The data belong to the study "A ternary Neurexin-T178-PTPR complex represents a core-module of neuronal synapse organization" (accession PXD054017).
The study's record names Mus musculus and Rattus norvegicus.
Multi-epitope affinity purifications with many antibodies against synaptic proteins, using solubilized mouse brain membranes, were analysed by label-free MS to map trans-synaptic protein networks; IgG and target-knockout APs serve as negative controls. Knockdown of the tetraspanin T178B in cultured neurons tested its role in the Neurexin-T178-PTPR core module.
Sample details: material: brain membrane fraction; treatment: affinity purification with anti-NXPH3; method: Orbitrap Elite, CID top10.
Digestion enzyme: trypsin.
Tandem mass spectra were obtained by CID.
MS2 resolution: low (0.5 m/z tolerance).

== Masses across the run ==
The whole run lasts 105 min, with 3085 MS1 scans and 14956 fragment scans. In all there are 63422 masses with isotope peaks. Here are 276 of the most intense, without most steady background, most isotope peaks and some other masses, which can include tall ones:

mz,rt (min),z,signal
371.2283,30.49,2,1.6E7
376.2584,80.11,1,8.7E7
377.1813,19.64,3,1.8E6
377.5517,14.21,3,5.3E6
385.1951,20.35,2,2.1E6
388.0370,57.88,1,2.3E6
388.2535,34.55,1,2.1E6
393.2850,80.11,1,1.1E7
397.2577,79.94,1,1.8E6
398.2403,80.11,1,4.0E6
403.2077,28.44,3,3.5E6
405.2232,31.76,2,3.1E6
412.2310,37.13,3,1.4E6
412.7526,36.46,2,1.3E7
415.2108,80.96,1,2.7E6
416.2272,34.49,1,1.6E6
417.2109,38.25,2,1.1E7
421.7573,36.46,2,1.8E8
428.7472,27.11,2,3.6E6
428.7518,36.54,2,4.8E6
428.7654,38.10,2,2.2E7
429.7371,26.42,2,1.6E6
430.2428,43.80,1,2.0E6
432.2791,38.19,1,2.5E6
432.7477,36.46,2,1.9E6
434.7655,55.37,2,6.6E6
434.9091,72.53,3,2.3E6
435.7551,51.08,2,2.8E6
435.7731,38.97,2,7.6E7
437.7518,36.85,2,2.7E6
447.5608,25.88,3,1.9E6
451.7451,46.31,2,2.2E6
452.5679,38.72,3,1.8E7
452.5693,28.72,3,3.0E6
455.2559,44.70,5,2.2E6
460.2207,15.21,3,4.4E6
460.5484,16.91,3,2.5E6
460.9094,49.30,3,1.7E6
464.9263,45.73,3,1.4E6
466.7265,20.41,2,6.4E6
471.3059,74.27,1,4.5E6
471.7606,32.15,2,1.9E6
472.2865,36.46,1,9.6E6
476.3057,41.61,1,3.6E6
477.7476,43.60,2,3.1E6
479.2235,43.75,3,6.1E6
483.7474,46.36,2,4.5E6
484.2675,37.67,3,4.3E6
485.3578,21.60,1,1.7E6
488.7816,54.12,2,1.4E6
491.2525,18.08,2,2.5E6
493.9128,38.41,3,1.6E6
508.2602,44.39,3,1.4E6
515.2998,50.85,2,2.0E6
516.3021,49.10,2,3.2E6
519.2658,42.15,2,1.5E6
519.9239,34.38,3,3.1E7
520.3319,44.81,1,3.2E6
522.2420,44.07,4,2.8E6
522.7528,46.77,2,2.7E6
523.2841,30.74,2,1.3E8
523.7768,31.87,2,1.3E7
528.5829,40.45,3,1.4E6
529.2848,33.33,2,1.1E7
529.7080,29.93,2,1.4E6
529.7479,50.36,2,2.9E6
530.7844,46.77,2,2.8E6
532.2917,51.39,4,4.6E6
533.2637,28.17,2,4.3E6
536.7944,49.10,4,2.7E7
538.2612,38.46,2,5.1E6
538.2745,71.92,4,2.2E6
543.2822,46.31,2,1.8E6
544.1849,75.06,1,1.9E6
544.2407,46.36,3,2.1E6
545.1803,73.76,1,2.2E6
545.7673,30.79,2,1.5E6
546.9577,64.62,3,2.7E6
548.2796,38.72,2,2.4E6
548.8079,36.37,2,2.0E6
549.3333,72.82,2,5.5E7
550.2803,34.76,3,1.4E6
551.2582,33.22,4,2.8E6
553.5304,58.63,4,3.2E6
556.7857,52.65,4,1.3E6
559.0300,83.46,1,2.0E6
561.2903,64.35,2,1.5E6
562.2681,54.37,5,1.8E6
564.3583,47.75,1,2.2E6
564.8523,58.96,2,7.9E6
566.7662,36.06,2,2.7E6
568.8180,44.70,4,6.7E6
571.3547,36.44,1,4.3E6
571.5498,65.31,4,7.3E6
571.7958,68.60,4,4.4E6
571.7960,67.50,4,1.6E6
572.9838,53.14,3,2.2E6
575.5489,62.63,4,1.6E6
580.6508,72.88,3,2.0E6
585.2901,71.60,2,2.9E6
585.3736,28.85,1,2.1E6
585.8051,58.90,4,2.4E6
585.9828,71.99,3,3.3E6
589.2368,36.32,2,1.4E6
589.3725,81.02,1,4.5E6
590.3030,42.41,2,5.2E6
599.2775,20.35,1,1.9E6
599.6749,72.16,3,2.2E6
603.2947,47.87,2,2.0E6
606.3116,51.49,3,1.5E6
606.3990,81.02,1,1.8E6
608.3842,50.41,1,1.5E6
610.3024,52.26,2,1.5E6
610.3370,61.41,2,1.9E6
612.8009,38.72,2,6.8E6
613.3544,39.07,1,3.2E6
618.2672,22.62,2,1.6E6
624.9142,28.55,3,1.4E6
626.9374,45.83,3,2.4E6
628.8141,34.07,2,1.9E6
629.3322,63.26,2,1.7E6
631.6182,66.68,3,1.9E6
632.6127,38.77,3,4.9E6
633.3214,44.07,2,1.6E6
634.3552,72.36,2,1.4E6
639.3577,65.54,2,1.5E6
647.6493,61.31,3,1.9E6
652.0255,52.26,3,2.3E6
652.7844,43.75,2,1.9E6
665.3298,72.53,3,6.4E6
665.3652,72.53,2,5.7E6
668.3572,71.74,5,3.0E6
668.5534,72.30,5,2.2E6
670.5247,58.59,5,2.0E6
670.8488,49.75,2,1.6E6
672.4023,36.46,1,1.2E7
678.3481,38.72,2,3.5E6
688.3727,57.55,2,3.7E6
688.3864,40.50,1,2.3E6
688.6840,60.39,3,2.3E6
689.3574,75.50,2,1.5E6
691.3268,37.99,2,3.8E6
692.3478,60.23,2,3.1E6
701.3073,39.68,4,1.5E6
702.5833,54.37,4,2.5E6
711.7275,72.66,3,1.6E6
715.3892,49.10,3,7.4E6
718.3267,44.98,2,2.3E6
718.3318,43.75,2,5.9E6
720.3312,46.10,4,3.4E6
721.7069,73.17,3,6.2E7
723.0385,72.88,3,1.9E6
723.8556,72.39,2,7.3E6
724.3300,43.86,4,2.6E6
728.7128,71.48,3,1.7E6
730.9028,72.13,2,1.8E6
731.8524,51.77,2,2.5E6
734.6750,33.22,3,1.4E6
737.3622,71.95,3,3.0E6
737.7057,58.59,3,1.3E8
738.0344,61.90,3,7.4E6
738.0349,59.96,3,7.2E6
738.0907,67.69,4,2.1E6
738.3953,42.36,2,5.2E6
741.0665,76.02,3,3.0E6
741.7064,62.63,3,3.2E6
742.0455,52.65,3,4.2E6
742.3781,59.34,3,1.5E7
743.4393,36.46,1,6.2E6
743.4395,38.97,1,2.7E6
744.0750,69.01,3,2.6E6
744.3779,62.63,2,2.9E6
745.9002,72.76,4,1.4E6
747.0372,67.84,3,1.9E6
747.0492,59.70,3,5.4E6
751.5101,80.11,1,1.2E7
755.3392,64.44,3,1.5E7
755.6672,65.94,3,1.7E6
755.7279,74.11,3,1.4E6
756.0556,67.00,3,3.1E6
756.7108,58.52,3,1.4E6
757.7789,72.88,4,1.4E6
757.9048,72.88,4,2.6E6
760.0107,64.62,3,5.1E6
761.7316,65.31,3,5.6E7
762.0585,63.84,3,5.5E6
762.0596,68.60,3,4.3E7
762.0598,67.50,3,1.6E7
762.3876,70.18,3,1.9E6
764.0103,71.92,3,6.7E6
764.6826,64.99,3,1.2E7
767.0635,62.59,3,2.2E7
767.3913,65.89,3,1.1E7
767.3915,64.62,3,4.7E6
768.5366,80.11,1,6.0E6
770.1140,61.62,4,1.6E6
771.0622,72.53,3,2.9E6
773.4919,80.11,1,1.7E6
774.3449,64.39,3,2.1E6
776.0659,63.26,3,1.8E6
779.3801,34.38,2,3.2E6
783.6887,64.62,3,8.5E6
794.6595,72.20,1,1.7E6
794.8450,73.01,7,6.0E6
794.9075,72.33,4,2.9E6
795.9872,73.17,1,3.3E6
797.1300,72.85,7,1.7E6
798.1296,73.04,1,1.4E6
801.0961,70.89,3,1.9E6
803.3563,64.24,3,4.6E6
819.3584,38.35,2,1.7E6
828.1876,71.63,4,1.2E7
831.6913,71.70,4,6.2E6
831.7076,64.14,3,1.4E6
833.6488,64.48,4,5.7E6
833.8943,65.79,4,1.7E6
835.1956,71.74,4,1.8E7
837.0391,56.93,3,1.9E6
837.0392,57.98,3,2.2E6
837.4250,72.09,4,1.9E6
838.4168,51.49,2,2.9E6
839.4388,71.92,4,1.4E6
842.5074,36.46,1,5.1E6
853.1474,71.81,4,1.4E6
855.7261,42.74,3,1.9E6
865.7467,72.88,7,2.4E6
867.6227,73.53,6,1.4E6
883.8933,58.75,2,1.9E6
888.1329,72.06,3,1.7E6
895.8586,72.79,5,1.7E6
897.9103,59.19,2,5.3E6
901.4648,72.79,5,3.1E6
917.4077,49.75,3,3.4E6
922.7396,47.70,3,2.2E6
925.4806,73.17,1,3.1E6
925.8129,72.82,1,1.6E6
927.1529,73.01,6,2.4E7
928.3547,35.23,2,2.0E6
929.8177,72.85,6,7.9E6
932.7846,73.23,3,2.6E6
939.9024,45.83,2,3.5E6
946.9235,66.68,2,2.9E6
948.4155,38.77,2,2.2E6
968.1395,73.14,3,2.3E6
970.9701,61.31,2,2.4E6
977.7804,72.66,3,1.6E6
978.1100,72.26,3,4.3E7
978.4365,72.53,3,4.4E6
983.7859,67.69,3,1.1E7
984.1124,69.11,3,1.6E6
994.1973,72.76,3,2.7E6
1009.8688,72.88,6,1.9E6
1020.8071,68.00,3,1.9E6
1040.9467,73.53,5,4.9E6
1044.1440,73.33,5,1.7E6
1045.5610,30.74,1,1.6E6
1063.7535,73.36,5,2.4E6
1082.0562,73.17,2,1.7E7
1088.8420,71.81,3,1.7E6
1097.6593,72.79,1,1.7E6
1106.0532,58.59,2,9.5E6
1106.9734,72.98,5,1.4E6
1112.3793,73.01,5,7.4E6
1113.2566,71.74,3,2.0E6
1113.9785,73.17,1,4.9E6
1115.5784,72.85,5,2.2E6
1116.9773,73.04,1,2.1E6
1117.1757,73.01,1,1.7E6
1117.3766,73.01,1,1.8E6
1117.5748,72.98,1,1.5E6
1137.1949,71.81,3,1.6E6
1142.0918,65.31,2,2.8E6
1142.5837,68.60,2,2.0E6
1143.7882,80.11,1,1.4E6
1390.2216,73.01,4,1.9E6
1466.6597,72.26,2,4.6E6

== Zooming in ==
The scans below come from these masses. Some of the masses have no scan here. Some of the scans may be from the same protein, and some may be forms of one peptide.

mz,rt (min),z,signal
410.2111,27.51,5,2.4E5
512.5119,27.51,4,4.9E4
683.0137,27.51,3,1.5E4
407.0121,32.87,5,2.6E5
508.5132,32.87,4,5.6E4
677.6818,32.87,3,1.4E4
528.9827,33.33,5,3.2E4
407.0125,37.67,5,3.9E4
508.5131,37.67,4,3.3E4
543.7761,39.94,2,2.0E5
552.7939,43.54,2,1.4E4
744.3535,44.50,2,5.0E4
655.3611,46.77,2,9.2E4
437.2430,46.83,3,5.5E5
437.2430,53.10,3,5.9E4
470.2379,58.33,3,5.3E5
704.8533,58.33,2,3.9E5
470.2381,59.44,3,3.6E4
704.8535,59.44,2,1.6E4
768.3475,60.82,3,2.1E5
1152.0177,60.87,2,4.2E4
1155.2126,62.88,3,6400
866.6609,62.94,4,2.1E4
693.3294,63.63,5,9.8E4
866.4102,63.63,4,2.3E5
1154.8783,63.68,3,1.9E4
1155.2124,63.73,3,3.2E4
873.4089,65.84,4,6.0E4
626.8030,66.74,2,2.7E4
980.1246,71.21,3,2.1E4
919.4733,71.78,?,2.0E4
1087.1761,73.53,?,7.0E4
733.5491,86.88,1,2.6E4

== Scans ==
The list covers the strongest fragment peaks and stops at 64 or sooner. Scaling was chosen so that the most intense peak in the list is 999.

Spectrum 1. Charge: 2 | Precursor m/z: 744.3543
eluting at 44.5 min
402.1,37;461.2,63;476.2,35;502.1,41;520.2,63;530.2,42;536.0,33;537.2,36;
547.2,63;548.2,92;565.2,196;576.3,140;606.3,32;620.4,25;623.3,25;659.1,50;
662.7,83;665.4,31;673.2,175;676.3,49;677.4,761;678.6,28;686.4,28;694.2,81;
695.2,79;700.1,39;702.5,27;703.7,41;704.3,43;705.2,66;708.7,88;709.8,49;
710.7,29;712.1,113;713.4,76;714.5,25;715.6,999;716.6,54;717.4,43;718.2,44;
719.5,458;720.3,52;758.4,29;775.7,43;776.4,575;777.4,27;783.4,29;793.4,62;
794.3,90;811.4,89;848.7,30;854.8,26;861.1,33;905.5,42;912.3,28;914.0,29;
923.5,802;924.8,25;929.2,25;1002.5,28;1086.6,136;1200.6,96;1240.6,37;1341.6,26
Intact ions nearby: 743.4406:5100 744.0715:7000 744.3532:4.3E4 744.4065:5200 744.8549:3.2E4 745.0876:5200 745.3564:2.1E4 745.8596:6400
Possible identities:
1) ASENYFVTDNVTK | high
Annotation: {"461.2": "y4", "576.3": "y5", "677.4": "y6", "776.4": "y7", "923.5": "y8", "1086.6": "y9", "1200.6": "y10", "665.4": "y11^2", "708.7": "y12^2", "402.1": "b4", "565.2": "b5", "712.1": "b6", "811.4": "b7", "912.3": "b8", "1240.6": "b11", "1341.6": "b12", "758.4": "y7-H2O", "905.5": "y8-H2O", "547.2": "b5-H2O", "548.2": "b5-NH3", "694.2": "b6-H2O", "793.4": "b7-H2O", "794.3": "b7-NH3", "537.2": "a5", "783.4": "a7", "777.4": "y7 13C"}

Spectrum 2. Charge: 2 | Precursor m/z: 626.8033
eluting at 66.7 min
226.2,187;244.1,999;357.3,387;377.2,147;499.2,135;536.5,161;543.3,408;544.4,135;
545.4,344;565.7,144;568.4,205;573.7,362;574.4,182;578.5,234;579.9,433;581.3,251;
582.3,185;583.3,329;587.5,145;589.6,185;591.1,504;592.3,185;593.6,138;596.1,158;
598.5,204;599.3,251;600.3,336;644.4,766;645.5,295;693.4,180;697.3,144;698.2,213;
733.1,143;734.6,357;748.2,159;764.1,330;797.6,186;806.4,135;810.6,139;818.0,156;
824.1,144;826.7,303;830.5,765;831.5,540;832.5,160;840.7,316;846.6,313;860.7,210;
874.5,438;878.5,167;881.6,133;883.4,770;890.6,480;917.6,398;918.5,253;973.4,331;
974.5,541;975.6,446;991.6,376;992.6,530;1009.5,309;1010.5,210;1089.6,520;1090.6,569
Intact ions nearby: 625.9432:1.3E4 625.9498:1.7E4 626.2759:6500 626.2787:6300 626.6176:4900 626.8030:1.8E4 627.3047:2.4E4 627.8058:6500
Possible identities:
1) YDGSWTWLPK | high
Annotation: {"244.1": "y2", "357.3": "y3", "543.3": "y4", "644.4": "y5", "830.5": "y6", "917.6": "y7", "974.5": "y8", "1089.6": "y9", "545.4": "y9^2", "1009.5": "b8", "226.2": "y2-H2O", "878.5": "b7-H2O", "581.3": "a5", "544.4": "y4 13C", "645.5": "y5 13C", "918.5": "y7 13C", "1010.5": "b8 13C"}

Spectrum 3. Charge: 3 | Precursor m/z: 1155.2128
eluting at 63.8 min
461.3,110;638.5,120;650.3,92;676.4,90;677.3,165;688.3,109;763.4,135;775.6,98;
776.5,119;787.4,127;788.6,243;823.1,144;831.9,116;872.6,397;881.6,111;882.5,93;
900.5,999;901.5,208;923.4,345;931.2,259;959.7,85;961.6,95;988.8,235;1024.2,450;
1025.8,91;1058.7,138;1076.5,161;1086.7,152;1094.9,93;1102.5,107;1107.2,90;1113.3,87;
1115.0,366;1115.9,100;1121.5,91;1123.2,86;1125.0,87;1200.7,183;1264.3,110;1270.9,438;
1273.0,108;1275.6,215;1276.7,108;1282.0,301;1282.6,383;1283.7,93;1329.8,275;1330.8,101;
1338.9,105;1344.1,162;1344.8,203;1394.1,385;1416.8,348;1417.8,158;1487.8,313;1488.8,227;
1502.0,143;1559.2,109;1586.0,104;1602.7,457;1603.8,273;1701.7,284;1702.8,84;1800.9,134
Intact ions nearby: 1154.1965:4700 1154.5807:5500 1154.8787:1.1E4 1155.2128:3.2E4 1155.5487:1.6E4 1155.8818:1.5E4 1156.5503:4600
Possible identities:
1) HHIHYVIPYDGDQSVVDASENYFVTDNVTK isolated at M+1 | high
Annotation: {"461.3": "y4", "677.3": "y6", "776.5": "y7", "923.4": "y8", "1086.7": "y9", "1200.7": "y10", "1416.8": "y12", "1487.8": "y13", "1602.7": "y14", "1701.7": "y15", "1800.9": "y16", "1094.9": "y20^2", "1282.0": "y23^2", "1338.9": "y24^2", "1025.8": "y27^3", "688.3": "b5", "787.4": "b6", "900.5": "b7", "1275.6": "b10", "638.5": "b10^2", "788.6": "b13^2", "831.9": "b14^2", "881.6": "b15^2", "931.2": "b16^2", "988.8": "b17^2", "1024.2": "b18^2", "1270.9": "b22^2", "1344.1": "b23^2", "1394.1": "b24^2", "1502.0": "b26^2", "1058.7": "b19-H2O^2", "1123.2": "b20-H2O^2", "1329.8": "y24-H2O^2 or y11", "901.5": "b7 13C", "1276.7": "b10 13C", "1417.8": "y12 13C", "1488.8": "y13 13C", "1603.8": "y14 13C", "1702.8": "y15 13C"}

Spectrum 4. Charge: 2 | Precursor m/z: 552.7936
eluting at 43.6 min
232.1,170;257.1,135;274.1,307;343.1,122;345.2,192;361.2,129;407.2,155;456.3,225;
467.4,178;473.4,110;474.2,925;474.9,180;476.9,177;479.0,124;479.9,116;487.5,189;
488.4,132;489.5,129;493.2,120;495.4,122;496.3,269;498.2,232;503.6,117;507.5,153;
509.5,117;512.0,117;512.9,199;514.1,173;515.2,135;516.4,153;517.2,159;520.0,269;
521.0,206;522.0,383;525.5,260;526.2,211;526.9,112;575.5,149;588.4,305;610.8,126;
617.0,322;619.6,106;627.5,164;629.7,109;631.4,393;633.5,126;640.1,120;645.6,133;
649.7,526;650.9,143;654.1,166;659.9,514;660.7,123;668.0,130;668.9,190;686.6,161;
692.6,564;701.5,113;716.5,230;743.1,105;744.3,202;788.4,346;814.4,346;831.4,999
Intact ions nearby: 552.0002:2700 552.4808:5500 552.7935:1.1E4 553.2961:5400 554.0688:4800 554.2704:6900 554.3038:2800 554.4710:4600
Possible identities:
1) LC(+57.02)SLR(+0.98)ELGR | fairly high
Annotation: {"232.1": "y2", "345.2": "y3", "474.2": "y4", "631.4": "y5", "831.4": "y7", "274.1": "b2", "361.2": "b3", "343.1": "b3-H2O"}

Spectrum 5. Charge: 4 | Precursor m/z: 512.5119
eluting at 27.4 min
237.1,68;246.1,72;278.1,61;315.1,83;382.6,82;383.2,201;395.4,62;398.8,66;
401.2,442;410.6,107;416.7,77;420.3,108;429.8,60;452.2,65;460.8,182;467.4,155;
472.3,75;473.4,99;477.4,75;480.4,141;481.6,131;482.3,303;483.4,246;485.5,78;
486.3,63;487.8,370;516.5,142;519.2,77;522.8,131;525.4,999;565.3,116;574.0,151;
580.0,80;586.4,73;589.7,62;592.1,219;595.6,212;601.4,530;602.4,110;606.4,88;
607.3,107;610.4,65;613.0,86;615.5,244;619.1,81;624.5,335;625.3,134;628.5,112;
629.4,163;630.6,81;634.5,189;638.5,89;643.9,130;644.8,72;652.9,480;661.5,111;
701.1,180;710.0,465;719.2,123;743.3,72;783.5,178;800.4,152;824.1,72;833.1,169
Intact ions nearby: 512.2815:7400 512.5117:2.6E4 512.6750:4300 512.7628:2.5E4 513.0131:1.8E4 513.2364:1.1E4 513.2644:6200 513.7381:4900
Possible identities:
1) RPHRPFEEPTGNM(+15.99)VHVK | high
Annotation: {"246.1": "y2", "383.2": "y3", "482.3": "y4", "629.4": "y5", "743.3": "y6", "800.4": "y7", "460.8": "b7^2", "525.4": "b8^2", "574.0": "b9^2", "624.5": "b10^2", "652.9": "b11^2", "710.0": "b12^2", "783.5": "b13^2", "833.1": "b14^2", "601.4": "b15^3", "237.1": "b2-NH3", "615.5": "b10-H2O^2", "824.1": "b14-H2O^2"}

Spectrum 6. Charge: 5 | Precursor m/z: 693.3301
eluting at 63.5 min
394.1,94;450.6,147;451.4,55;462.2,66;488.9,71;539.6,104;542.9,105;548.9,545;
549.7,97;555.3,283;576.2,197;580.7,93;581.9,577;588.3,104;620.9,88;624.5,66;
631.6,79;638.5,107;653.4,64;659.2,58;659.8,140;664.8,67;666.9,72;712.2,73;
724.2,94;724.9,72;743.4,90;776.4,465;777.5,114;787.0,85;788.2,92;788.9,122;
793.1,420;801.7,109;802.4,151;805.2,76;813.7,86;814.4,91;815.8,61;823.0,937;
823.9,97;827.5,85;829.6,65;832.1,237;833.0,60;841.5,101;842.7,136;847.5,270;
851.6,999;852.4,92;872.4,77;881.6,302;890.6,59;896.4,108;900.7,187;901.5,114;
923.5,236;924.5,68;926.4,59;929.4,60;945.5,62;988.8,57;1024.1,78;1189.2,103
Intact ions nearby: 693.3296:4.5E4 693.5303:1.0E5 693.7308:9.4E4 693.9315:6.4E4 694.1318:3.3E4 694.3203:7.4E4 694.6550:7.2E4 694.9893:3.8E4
Relative to scan 1, the neutral mass is about 1974.92 Da heavier. The peaks in common include that scan's y5, y7 and y8.
Possible identities:
1) HHIHYVIPYDGDQSVVDASENYFVTDNVTK | high
Annotation: {"576.2": "y5", "776.4": "y7", "923.5": "y8", "462.2": "y8^2", "851.6": "y15^2", "638.5": "b10^2", "666.9": "b11^2", "832.1": "b14^2", "881.6": "b15^2", "588.3": "b15^3", "988.8": "b17^2", "1024.1": "b18^2", "1189.2": "b21^2", "793.1": "b21^3", "900.7": "b7 or y16^2", "777.5": "y7 13C", "924.5": "y8 13C"}

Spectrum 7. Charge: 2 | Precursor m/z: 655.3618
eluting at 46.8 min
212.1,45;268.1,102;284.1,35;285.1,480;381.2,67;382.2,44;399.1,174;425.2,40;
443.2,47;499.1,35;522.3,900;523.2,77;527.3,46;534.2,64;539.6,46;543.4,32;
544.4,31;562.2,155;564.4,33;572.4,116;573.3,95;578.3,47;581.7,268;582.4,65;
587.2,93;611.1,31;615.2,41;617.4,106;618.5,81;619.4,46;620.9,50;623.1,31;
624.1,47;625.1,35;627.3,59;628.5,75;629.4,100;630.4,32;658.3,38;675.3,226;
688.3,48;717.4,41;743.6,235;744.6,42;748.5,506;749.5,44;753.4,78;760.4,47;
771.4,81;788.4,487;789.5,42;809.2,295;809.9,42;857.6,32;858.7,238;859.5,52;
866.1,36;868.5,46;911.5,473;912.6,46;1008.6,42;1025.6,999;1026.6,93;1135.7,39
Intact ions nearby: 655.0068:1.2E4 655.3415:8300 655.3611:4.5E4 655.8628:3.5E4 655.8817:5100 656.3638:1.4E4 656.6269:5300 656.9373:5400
Possible identities:
1) FHNYILPHLR | high
Annotation: {"425.2": "y3", "522.3": "y4", "748.5": "y6", "911.5": "y7", "1025.6": "y8", "581.7": "y9^2", "285.1": "b2", "399.1": "b3", "562.2": "b4", "675.3": "b5", "788.4": "b6", "1135.7": "b9", "617.4": "y5-H2O", "1008.6": "y8-NH3", "268.1": "b2-NH3", "381.2": "b3-H2O", "658.3": "b5-NH3", "771.4": "b6-NH3", "534.2": "a4", "523.2": "y4 13C", "749.5": "y6 13C", "789.5": "b6 13C", "912.6": "y7 13C", "1026.6": "y8 13C"}

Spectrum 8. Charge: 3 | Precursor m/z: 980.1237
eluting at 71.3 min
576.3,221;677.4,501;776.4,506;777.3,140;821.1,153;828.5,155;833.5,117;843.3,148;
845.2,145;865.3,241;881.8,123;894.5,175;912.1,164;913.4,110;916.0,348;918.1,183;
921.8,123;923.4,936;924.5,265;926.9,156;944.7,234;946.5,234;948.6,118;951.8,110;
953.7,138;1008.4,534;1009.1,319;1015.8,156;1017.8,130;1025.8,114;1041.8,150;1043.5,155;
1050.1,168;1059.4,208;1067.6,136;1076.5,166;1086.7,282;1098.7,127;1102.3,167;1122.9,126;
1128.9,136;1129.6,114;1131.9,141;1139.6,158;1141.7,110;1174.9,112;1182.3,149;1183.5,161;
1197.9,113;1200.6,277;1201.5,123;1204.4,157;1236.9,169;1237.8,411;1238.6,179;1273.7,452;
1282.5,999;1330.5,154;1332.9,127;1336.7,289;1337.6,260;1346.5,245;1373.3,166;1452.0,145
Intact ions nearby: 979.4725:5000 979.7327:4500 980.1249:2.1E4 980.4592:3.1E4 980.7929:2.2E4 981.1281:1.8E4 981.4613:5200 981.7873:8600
Compared with scan 6, the neutral mass is about 524.26 Da lighter. Shared peaks include scan 6's y5 and y7. Shifted by that mass, divided by the ion's charge: scan 6's b21^2 to 926.9 (b17^2 here).
Possible identities:
1) YVIPYDGDQSVVDASENYFVTDNVTK | fairly high
Annotation: {"576.3": "y5", "677.4": "y6", "776.4": "y7", "1086.7": "y9", "1200.6": "y10", "944.7": "y17^2", "1282.5": "y23^2", "1237.8": "b11", "1336.7": "b12", "926.9": "b17^2", "1182.3": "b21^2", "1183.5": "y10-NH3", "918.1": "b17-H2O^2", "923.4": "y8 or b8", "1008.4": "b18^2 or y18^2", "777.3": "y7 13C", "1201.5": "y10 13C", "1238.6": "b11 13C", "1337.6": "b12 13C"}

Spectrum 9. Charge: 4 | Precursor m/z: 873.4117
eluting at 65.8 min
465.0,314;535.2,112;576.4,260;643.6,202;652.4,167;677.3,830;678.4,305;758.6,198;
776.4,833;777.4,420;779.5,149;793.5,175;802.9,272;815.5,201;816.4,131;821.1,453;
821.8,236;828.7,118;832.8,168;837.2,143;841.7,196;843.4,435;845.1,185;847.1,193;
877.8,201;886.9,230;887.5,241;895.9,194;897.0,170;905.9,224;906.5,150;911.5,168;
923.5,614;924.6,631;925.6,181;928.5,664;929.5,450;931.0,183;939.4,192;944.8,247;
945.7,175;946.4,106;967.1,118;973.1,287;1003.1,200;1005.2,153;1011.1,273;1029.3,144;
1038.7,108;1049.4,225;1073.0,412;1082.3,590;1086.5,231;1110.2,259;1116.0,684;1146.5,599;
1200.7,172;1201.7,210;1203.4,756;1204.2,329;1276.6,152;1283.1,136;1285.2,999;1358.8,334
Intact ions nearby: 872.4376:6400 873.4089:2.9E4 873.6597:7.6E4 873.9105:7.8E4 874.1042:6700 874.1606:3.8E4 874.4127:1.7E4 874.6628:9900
Possible identities:
1) (+27.99)-HHIHYVIPYDGDQSVVDASENYFVTDNVTK | very low
Annotation: {"576.4": "y5", "677.3": "y6", "776.4": "y7", "923.5": "y8", "1086.5": "y9", "1200.7": "y10", "815.5": "b6", "928.5": "b7", "465.0": "b7^2", "652.4": "b10^2", "895.9": "b15^2", "1146.5": "b20^2", "1203.4": "b21^2", "1011.1": "b26^3", "535.2": "b4-H2O", "944.8": "y17^2 or b16^2", "678.4": "y6 13C", "777.4": "y7 13C", "816.4": "b6 13C", "929.5": "b7 13C"}

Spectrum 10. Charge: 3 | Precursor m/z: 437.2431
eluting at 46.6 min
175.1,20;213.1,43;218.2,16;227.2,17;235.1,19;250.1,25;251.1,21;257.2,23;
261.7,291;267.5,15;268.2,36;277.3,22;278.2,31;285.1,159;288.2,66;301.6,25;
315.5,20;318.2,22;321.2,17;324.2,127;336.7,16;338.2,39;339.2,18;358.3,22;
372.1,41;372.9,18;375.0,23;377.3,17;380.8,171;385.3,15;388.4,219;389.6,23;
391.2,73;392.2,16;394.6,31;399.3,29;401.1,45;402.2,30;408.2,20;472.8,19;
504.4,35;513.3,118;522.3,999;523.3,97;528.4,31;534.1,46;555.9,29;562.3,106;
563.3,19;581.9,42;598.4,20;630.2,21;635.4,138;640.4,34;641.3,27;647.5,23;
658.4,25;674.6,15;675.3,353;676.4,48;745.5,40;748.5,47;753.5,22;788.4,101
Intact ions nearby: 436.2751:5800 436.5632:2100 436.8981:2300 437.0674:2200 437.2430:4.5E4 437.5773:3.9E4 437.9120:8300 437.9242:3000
The same neutral mass as scan 7, at another charge and at about the same time. The peaks in common include scan 7's b2, b3, b4, b5, b6, y4, y6 and y9^2.
Possible identities:
1) FHNYILPHLR | high
Annotation: {"175.1": "y1", "288.2": "y2", "522.3": "y4", "261.7": "y4^2", "635.4": "y5", "318.2": "y5^2", "748.5": "y6", "513.3": "y8^2", "581.9": "y9^2", "388.4": "y9^3", "285.1": "b2", "399.3": "b3", "562.3": "b4", "675.3": "b5", "338.2": "b5^2", "788.4": "b6", "257.2": "a2", "523.3": "y4 13C", "563.3": "b4 13C", "676.4": "b5 13C"}

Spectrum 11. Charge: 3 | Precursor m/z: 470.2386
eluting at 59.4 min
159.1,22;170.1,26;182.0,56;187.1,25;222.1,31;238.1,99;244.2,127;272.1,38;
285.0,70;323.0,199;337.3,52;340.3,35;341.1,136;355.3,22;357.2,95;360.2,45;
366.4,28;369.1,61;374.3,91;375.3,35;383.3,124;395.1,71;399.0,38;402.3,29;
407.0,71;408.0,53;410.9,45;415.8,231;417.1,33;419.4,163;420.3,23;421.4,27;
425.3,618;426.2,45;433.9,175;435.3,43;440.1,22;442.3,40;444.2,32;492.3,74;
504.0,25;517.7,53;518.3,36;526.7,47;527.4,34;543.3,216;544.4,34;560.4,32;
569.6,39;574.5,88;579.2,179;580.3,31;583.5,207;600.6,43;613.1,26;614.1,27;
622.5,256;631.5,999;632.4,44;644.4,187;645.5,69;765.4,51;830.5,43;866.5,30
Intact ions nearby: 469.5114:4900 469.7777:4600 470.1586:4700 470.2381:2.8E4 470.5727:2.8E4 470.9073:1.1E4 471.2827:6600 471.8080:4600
Against scan 2, this peptide measures about 156.10 Da heavier. The peaks in common include that scan's y2, y3, y4, y5 and y6.
Possible identities:
1) RYDGSWTWLPK | high
Annotation: {"244.2": "y2", "357.2": "y3", "543.3": "y4", "644.4": "y5", "323.0": "y5^2", "830.5": "y6", "415.8": "y6^2", "435.3": "b3", "492.3": "b4", "579.2": "b5", "765.4": "b6", "383.3": "b6^2", "433.9": "b7^2", "583.5": "b9^2", "631.5": "b10^2", "374.3": "b6-H2O^2", "574.5": "b9-H2O^2", "159.1": "imm. W", "544.4": "y4 13C", "580.3": "b5 13C", "645.5": "y5 13C"}

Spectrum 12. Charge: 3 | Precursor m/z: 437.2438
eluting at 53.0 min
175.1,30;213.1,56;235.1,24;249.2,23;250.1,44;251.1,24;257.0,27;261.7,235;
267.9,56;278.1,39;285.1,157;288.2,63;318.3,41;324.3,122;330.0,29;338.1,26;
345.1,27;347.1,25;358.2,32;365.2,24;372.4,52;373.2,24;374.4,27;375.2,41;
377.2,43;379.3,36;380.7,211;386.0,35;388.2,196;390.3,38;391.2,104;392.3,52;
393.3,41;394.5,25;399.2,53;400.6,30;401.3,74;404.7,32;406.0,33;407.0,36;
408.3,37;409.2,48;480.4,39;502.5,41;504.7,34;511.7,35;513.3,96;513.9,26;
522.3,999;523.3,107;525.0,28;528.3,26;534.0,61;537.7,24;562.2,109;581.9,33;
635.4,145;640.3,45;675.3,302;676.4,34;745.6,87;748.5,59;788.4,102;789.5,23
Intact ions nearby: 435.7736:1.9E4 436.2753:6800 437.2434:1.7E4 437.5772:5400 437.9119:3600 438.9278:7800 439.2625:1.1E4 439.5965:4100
Same neutral mass as scan 7, in a different charge state, but 6 min later. Shared peaks include scan 7's b2, b3, b4, b5, b6, y4, y6 and y9^2.
Possible identities:
1) FHNYILPHLR | high
Annotation: {"175.1": "y1", "288.2": "y2", "522.3": "y4", "261.7": "y4^2", "635.4": "y5", "748.5": "y6", "513.3": "y8^2", "581.9": "y9^2", "388.2": "y9^3", "285.1": "b2", "399.2": "b3", "562.2": "b4", "675.3": "b5", "788.4": "b6", "523.3": "y4 13C", "676.4": "b5 13C", "789.5": "b6 13C"}

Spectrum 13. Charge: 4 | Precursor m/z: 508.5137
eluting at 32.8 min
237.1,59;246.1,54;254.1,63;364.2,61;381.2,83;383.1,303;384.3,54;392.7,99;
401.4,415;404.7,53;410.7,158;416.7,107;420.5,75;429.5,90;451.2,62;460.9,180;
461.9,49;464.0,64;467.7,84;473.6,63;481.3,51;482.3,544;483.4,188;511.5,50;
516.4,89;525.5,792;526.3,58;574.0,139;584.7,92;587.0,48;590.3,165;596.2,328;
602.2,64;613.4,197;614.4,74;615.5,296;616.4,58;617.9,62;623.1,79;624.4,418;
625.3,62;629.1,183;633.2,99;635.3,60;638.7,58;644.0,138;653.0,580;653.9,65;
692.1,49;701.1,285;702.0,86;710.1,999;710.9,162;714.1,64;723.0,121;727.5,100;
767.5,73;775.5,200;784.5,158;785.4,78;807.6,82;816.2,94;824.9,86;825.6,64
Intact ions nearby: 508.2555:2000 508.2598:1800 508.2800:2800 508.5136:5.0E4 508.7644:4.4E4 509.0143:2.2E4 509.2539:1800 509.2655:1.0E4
Compared with scan 5, the neutral mass is about 15.99 Da lighter. The peaks in common include that scan's b8^2, b9^2, b10^2, b11^2, b12^2, y2, y3 and y4. Moved by the same mass, divided by the ion's charge: that scan's b13^2 to 775.5, b14^2 to 824.9, b15^3 to 596.2, y5 to 613.4, y6 to 727.5.
Possible identities:
1) RPHRPFEEPTGNMVHVK | high
Annotation: {"246.1": "y2", "383.1": "y3", "482.3": "y4", "613.4": "y5", "727.5": "y6", "784.5": "y7", "254.1": "b2", "460.9": "b7^2", "525.5": "b8^2", "574.0": "b9^2", "624.4": "b10^2", "416.7": "b10^3", "653.0": "b11^2", "710.1": "b12^2", "775.5": "b13^2", "824.9": "b14^2", "596.2": "b15^3", "629.1": "b16^3", "237.1": "b2-NH3", "516.4": "b8-H2O^2", "615.5": "b10-H2O^2", "644.0": "b11-H2O^2", "384.3": "y3 13C", "483.4": "y4 13C", "614.4": "y5 13C", "785.4": "y7 13C"}

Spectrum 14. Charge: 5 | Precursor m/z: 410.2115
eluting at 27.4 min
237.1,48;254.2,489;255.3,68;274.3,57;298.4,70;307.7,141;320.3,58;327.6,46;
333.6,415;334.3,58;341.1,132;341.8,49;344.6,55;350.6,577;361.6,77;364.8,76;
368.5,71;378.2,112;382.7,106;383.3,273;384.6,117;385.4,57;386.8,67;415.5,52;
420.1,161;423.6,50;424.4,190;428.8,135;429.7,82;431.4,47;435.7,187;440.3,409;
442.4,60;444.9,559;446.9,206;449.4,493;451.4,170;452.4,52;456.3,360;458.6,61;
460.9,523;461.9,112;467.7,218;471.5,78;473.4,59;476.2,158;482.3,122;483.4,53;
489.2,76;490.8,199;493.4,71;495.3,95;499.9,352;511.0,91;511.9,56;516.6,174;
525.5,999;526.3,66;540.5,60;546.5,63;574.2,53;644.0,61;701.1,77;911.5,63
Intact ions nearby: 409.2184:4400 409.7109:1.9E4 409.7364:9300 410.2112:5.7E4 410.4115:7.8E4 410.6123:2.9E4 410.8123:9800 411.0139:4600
Same neutral mass as scan 5, at another charge and at about the same time. Shared peaks include that scan's b7^2, b8^2, y3 and y4.
Possible identities:
1) RPHRPFEEPTGNM(+15.99)VHVK | fairly high
Annotation: {"383.3": "y3", "482.3": "y4", "451.4": "y8^2", "499.9": "y9^2", "333.6": "y9^3", "254.2": "b2", "460.9": "b7^2", "525.5": "b8^2", "350.6": "b8^3", "435.7": "b11^3", "490.8": "y9-H2O^2", "237.1": "b2-NH3", "483.4": "y4 13C"}

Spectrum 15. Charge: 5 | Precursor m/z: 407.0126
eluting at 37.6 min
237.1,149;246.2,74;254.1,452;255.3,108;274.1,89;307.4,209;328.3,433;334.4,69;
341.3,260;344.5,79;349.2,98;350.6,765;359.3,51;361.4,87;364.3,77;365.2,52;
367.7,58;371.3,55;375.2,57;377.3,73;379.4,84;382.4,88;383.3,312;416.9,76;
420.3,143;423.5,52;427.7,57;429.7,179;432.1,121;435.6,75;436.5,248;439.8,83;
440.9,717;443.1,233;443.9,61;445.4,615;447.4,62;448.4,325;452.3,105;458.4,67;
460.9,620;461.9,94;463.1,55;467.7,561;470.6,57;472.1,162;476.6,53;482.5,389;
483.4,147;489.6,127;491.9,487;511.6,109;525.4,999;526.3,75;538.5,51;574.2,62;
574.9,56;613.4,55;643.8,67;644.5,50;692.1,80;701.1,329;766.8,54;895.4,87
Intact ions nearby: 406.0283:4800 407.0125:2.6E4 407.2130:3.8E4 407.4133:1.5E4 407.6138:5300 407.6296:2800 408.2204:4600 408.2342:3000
The same neutral mass as scan 13, at another charge, but 5 min later. Recurring here: scan 13's b2, b7^2, b8^2, y2, y3, y4 and y5.
Possible identities:
1) RPHRPFEEPTGNMVHVK | high
Annotation: {"246.2": "y2", "383.3": "y3", "482.5": "y4", "613.4": "y5", "307.4": "y5^2", "443.1": "y8^2", "491.9": "y9^2", "328.3": "y9^3", "254.1": "b2", "274.1": "b4^2", "460.9": "b7^2", "525.4": "b8^2", "350.6": "b8^3", "237.1": "b2-NH3", "701.1": "b12-H2O^2", "483.4": "y4 13C"}

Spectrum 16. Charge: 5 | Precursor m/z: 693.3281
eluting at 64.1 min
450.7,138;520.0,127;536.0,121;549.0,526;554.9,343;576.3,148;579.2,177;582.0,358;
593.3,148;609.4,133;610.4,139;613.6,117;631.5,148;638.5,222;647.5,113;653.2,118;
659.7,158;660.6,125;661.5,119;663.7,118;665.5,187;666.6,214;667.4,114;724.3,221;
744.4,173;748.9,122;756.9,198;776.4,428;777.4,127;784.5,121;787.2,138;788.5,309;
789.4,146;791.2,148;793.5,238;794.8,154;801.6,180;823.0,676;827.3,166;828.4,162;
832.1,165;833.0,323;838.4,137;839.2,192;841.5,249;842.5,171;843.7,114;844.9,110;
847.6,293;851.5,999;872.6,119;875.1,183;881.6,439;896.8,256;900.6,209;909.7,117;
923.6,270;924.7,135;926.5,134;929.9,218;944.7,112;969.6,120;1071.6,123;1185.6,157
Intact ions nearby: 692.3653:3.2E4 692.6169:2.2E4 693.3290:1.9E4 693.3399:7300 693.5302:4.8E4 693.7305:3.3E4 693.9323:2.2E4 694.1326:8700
The same precursor as scan 6. Shared peaks include that scan's b10^2, b14^2, b15^2, y5, y7, y8 and y15^2.
Possible identities:
1) HHIHYVIPYDGDQSVVDASENYFVTDNVTK | high
Annotation: {"576.3": "y5", "776.4": "y7", "923.6": "y8", "851.5": "y15^2", "944.7": "y17^2", "900.6": "b7", "638.5": "b10^2", "788.5": "b13^2", "832.1": "b14^2", "881.6": "b15^2", "777.4": "y7 13C", "924.7": "y8 13C"}

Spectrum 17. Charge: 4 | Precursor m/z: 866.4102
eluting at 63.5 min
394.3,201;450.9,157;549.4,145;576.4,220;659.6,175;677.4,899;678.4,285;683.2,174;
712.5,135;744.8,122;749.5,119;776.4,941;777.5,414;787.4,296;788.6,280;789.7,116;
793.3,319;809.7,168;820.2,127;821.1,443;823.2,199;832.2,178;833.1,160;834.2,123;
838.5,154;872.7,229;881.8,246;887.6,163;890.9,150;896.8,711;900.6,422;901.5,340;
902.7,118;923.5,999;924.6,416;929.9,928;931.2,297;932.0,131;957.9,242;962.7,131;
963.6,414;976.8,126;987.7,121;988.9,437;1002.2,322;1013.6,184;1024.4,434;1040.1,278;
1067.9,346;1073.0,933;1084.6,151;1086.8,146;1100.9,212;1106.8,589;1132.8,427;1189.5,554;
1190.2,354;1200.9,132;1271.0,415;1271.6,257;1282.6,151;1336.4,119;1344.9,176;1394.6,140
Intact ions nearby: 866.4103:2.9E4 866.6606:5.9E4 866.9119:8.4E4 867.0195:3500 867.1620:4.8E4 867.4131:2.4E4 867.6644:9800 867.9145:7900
Same neutral mass as scan 6, at another charge and at about the same time. Shared peaks include that scan's b15^2, b17^2, b18^2, b21^2, b21^3, y5, y7 and y8.
Possible identities:
1) HHIHYVIPYDGDQSVVDASENYFVTDNVTK | high
Annotation: {"576.4": "y5", "677.4": "y6", "776.4": "y7", "923.5": "y8", "1282.6": "y23^2", "787.4": "b6", "394.3": "b6^2", "900.6": "b7", "450.9": "b7^2", "881.8": "b15^2", "931.2": "b16^2", "988.9": "b17^2", "1024.4": "b18^2", "1067.9": "b19^2", "1189.5": "b21^2", "793.3": "b21^3", "1271.0": "b22^2", "896.8": "b23^3", "678.4": "y6 13C", "777.5": "y7 13C", "924.6": "y8 13C"}

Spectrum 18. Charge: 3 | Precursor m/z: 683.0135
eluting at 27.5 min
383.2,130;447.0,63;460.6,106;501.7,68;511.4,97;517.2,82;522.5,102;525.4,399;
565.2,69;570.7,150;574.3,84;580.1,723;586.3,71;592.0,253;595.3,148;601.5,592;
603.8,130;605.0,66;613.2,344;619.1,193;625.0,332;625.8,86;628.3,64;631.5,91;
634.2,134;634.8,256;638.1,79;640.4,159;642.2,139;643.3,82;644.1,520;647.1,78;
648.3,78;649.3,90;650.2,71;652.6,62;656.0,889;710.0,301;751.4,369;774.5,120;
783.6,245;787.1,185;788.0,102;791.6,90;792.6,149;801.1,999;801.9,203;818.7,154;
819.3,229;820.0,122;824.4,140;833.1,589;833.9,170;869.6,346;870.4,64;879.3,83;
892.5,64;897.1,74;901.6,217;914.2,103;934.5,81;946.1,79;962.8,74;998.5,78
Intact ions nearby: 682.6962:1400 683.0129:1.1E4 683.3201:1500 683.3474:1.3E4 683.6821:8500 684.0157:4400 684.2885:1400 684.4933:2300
The same neutral mass as scan 5, in a different charge state and at about the same time. Shared peaks include scan 5's b8^2, b12^2, b13^2, b14^2, b15^3 and y3.
Possible identities:
1) RPHRPFEEPTGNM(+15.99)VHVK | high
Annotation: {"383.2": "y3", "998.5": "y9", "946.1": "y16^2", "791.6": "b6", "525.4": "b8^2", "710.0": "b12^2", "783.6": "b13^2", "833.1": "b14^2", "601.5": "b15^3", "774.5": "b13-H2O^2 or b6-NH3", "901.6": "b15^2 or y8"}

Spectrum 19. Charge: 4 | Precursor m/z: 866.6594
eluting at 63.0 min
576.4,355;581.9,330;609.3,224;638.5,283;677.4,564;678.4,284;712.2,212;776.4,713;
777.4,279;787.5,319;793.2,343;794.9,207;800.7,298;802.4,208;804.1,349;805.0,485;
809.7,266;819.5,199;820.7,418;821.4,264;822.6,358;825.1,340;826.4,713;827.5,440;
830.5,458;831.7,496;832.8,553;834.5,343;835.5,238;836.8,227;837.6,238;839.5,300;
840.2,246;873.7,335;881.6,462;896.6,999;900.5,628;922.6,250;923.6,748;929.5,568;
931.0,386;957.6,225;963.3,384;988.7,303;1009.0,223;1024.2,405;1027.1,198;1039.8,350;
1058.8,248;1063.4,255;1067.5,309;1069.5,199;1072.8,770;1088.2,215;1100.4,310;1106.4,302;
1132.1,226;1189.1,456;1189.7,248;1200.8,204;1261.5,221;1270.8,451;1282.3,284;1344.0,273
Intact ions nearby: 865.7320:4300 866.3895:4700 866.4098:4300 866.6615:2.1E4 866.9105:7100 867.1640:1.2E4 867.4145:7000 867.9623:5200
Possible identities:
1) HHIHYVIPYDGDQSVVDASENYFVTDNVTK isolated at M+1 | fairly high
Annotation: {"576.4": "y5", "677.4": "y6", "776.4": "y7", "923.6": "y8", "1200.8": "y10", "1282.3": "y23^2", "787.5": "b6", "900.5": "b7", "638.5": "b10^2", "881.6": "b15^2", "931.0": "b16^2", "988.7": "b17^2", "1024.2": "b18^2", "1067.5": "b19^2", "712.2": "b19^3", "1132.1": "b20^2", "1189.1": "b21^2", "1270.8": "b22^2", "1344.0": "b23^2", "1039.8": "b27^3", "1072.8": "b28^3", "1069.5": "y9-NH3", "1058.8": "b19-H2O^2", "678.4": "y6 13C", "777.4": "y7 13C"}

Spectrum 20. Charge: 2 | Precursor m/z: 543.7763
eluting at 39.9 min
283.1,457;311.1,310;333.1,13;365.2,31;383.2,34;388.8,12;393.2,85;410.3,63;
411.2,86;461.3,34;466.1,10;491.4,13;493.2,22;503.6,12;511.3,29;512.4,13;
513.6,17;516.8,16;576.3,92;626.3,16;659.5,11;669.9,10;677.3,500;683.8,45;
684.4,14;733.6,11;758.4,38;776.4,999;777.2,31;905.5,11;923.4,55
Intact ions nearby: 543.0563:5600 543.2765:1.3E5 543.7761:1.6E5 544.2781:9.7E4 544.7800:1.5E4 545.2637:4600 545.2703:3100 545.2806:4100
Compared with scan 1, the neutral mass is about 401.16 Da lighter. The peaks in common include that scan's y4, y5, y6 and y7. Moved by the same mass: that scan's b6 to 311.1 (b2 here), b7 to 410.3 (b3 here), b8 to 511.3 (b4 here).
Possible identities:
1) YFVTDNVTK | high
Annotation: {"461.3": "y4", "576.3": "y5", "677.3": "y6", "776.4": "y7", "311.1": "b2", "410.3": "b3", "511.3": "b4", "626.3": "b5", "758.4": "y7-H2O", "393.2": "b3-NH3", "493.2": "b4-H2O", "283.1": "a2", "512.4": "b4 13C"}

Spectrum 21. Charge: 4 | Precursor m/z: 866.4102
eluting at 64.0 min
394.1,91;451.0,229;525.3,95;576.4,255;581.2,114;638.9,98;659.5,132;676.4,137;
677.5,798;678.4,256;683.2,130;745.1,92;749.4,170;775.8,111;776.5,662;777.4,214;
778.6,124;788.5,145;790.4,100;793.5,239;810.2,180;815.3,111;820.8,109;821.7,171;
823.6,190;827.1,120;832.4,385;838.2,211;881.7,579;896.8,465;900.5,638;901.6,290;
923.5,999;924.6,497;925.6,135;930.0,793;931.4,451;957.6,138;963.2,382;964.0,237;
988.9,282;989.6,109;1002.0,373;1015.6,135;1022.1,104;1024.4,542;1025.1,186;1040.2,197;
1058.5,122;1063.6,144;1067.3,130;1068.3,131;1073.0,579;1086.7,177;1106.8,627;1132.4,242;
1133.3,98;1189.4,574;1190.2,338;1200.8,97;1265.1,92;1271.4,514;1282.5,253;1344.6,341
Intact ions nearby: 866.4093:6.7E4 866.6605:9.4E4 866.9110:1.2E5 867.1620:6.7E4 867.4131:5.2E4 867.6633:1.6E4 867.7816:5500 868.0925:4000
The same precursor as scan 17. Shared peaks include scan 17's b16^2, b18^2, b21^2, b23^3, y5, y6, y7 and y8.
Possible identities:
1) HHIHYVIPYDGDQSVVDASENYFVTDNVTK | high
Annotation: {"576.4": "y5", "677.5": "y6", "776.5": "y7", "923.5": "y8", "1086.7": "y9", "1200.8": "y10", "525.3": "b4", "900.5": "b7", "451.0": "b7^2", "788.5": "b13^2", "881.7": "b15^2", "931.4": "b16^2", "1024.4": "b18^2", "1132.4": "b20^2", "1189.4": "b21^2", "896.8": "b23^3", "963.2": "b25^3", "678.4": "y6 13C", "777.4": "y7 13C", "901.6": "b7 13C", "924.6": "y8 13C"}

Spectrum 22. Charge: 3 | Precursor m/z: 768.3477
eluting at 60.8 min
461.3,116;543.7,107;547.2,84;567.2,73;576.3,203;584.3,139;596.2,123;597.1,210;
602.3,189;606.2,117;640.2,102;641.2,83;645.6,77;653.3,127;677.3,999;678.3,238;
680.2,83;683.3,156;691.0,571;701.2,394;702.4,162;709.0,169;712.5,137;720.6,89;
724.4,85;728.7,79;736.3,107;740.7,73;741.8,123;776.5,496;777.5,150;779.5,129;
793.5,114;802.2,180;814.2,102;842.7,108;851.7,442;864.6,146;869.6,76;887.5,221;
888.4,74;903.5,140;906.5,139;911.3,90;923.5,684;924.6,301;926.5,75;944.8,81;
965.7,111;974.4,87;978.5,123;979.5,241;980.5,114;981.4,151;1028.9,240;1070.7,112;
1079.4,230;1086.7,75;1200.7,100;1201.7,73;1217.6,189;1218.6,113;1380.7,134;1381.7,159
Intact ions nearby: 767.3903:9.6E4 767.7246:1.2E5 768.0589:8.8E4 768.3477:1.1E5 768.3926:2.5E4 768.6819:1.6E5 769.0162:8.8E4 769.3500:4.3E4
Relative to scan 8, the neutral mass is about 635.33 Da lighter. Recurring here: that scan's y5, y6, y7, y9, y10 and y17^2. Shifted by that mass, divided by the ion's charge: scan 8's b11 to 602.3 (b6 here), b12 to 701.2 (b7 here), b21^2 to 864.6 (b16^2 here).
Possible identities:
1) DGDQSVVDASENYFVTDNVTK | high
Annotation: {"461.3": "y4", "576.3": "y5", "677.3": "y6", "776.5": "y7", "923.5": "y8", "1086.7": "y9", "1200.7": "y10", "709.0": "y12^2", "802.2": "y14^2", "851.7": "y15^2", "944.8": "y17^2", "602.3": "b6", "701.2": "b7", "887.5": "b9", "974.4": "b10", "1217.6": "b12", "1380.7": "b13", "691.0": "b13^2", "814.2": "b15^2", "864.6": "b16^2", "1079.4": "b20^2", "906.5": "y8-NH3", "584.3": "b6-H2O", "683.3": "b7-H2O", "869.6": "b9-H2O", "678.3": "y6 13C", "777.5": "y7 13C", "888.4": "b9 13C", "924.6": "y8 13C", "1201.7": "y10 13C", "1218.6": "b12 13C"}

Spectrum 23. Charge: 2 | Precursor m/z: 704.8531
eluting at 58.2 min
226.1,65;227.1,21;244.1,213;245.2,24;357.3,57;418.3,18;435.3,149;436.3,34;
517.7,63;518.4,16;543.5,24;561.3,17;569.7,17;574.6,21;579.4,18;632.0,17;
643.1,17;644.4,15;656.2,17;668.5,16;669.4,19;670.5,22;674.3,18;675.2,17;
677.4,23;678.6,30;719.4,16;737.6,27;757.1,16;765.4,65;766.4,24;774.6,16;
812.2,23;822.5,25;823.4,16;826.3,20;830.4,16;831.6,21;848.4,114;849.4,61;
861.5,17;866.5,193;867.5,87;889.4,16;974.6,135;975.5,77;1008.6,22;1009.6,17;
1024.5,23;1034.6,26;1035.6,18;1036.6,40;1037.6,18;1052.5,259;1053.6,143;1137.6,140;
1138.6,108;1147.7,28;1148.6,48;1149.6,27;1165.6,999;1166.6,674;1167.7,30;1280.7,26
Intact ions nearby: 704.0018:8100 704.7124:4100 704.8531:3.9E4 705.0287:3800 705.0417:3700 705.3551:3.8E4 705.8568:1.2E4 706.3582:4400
Same neutral mass as scan 11, in a different charge state. The peaks in common include scan 11's b3, b6, y2, y3 and y4.
Possible identities:
1) RYDGSWTWLPK | high
Annotation: {"244.1": "y2", "357.3": "y3", "543.5": "y4", "974.6": "y8", "435.3": "b3", "765.4": "b6", "866.5": "b7", "1052.5": "b8", "1165.6": "b9", "226.1": "y2-H2O", "561.3": "b5-H2O", "848.4": "b7-H2O", "1034.6": "b8-H2O", "1147.7": "b9-H2O", "1148.6": "b9-NH3", "1024.5": "a8", "1137.6": "a9", "436.3": "b3 13C", "766.4": "b6 13C", "867.5": "b7 13C", "975.5": "y8 13C", "1035.6": "b8-H2O 13C", "1053.6": "b8 13C", "1149.6": "b9-NH3 13C", "1166.6": "b9 13C"}

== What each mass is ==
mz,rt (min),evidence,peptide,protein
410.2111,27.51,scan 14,RPHRPFEEPTGNM(+15.99)VHVK,Tmem240
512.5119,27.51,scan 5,RPHRPFEEPTGNM(+15.99)VHVK,Tmem240
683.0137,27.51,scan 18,RPHRPFEEPTGNM(+15.99)VHVK,Tmem240
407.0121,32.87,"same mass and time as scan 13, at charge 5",RPHRPFEEPTGNMVHVK,Tmem240
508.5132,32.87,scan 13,RPHRPFEEPTGNMVHVK,Tmem240
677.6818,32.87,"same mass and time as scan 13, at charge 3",RPHRPFEEPTGNMVHVK,Tmem240
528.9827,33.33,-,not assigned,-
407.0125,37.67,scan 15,RPHRPFEEPTGNMVHVK,Tmem240
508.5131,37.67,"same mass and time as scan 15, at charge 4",RPHRPFEEPTGNMVHVK,Tmem240
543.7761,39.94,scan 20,YFVTDNVTK,Tmem240
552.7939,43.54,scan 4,LC(+57.02)SLR(+0.98)ELGR,Tmem240
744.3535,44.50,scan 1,ASENYFVTDNVTK,Tmem240
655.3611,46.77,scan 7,FHNYILPHLR,Tmem240
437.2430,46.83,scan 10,FHNYILPHLR,Tmem240
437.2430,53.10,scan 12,FHNYILPHLR,Tmem240
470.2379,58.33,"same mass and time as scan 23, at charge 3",RYDGSWTWLPK,Tmem240
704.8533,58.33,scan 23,RYDGSWTWLPK,Tmem240
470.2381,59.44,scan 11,RYDGSWTWLPK,Tmem240
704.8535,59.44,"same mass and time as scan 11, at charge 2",RYDGSWTWLPK,Tmem240
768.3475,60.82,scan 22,DGDQSVVDASENYFVTDNVTK,Tmem240
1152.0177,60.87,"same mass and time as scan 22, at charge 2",DGDQSVVDASENYFVTDNVTK,Tmem240
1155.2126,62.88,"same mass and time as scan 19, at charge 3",HHIHYVIPYDGDQSVVDASENYFVTDNVTK isolated at M+1,Tmem240
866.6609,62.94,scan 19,HHIHYVIPYDGDQSVVDASENYFVTDNVTK isolated at M+1,Tmem240
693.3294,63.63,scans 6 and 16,HHIHYVIPYDGDQSVVDASENYFVTDNVTK,Tmem240
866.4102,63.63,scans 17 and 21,HHIHYVIPYDGDQSVVDASENYFVTDNVTK,Tmem240
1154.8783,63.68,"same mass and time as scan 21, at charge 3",HHIHYVIPYDGDQSVVDASENYFVTDNVTK,Tmem240
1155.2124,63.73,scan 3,HHIHYVIPYDGDQSVVDASENYFVTDNVTK isolated at M+1,Tmem240
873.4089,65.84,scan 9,(+27.99)-HHIHYVIPYDGDQSVVDASENYFVTDNVTK (only a guess),"Tmem240, if the peptide is right"
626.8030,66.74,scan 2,YDGSWTWLPK,Tmem240
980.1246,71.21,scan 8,YVIPYDGDQSVVDASENYFVTDNVTK,Tmem240
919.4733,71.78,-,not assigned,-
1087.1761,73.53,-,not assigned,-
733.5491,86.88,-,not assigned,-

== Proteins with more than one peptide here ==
- Scans 1, 2, 3, 4, 5, 6, 7, 8, 10, 11, 12, 13, 14, 15, 16, 17, 18, 19, 20, 21, 22 and 23: 10 peptides of Transmembrane protein 240 (Tmem240, B2RWJ3). These scans cover residues 34-43, 56-85 and 123-159 of its 173 residues. Scan 9 may belong here too.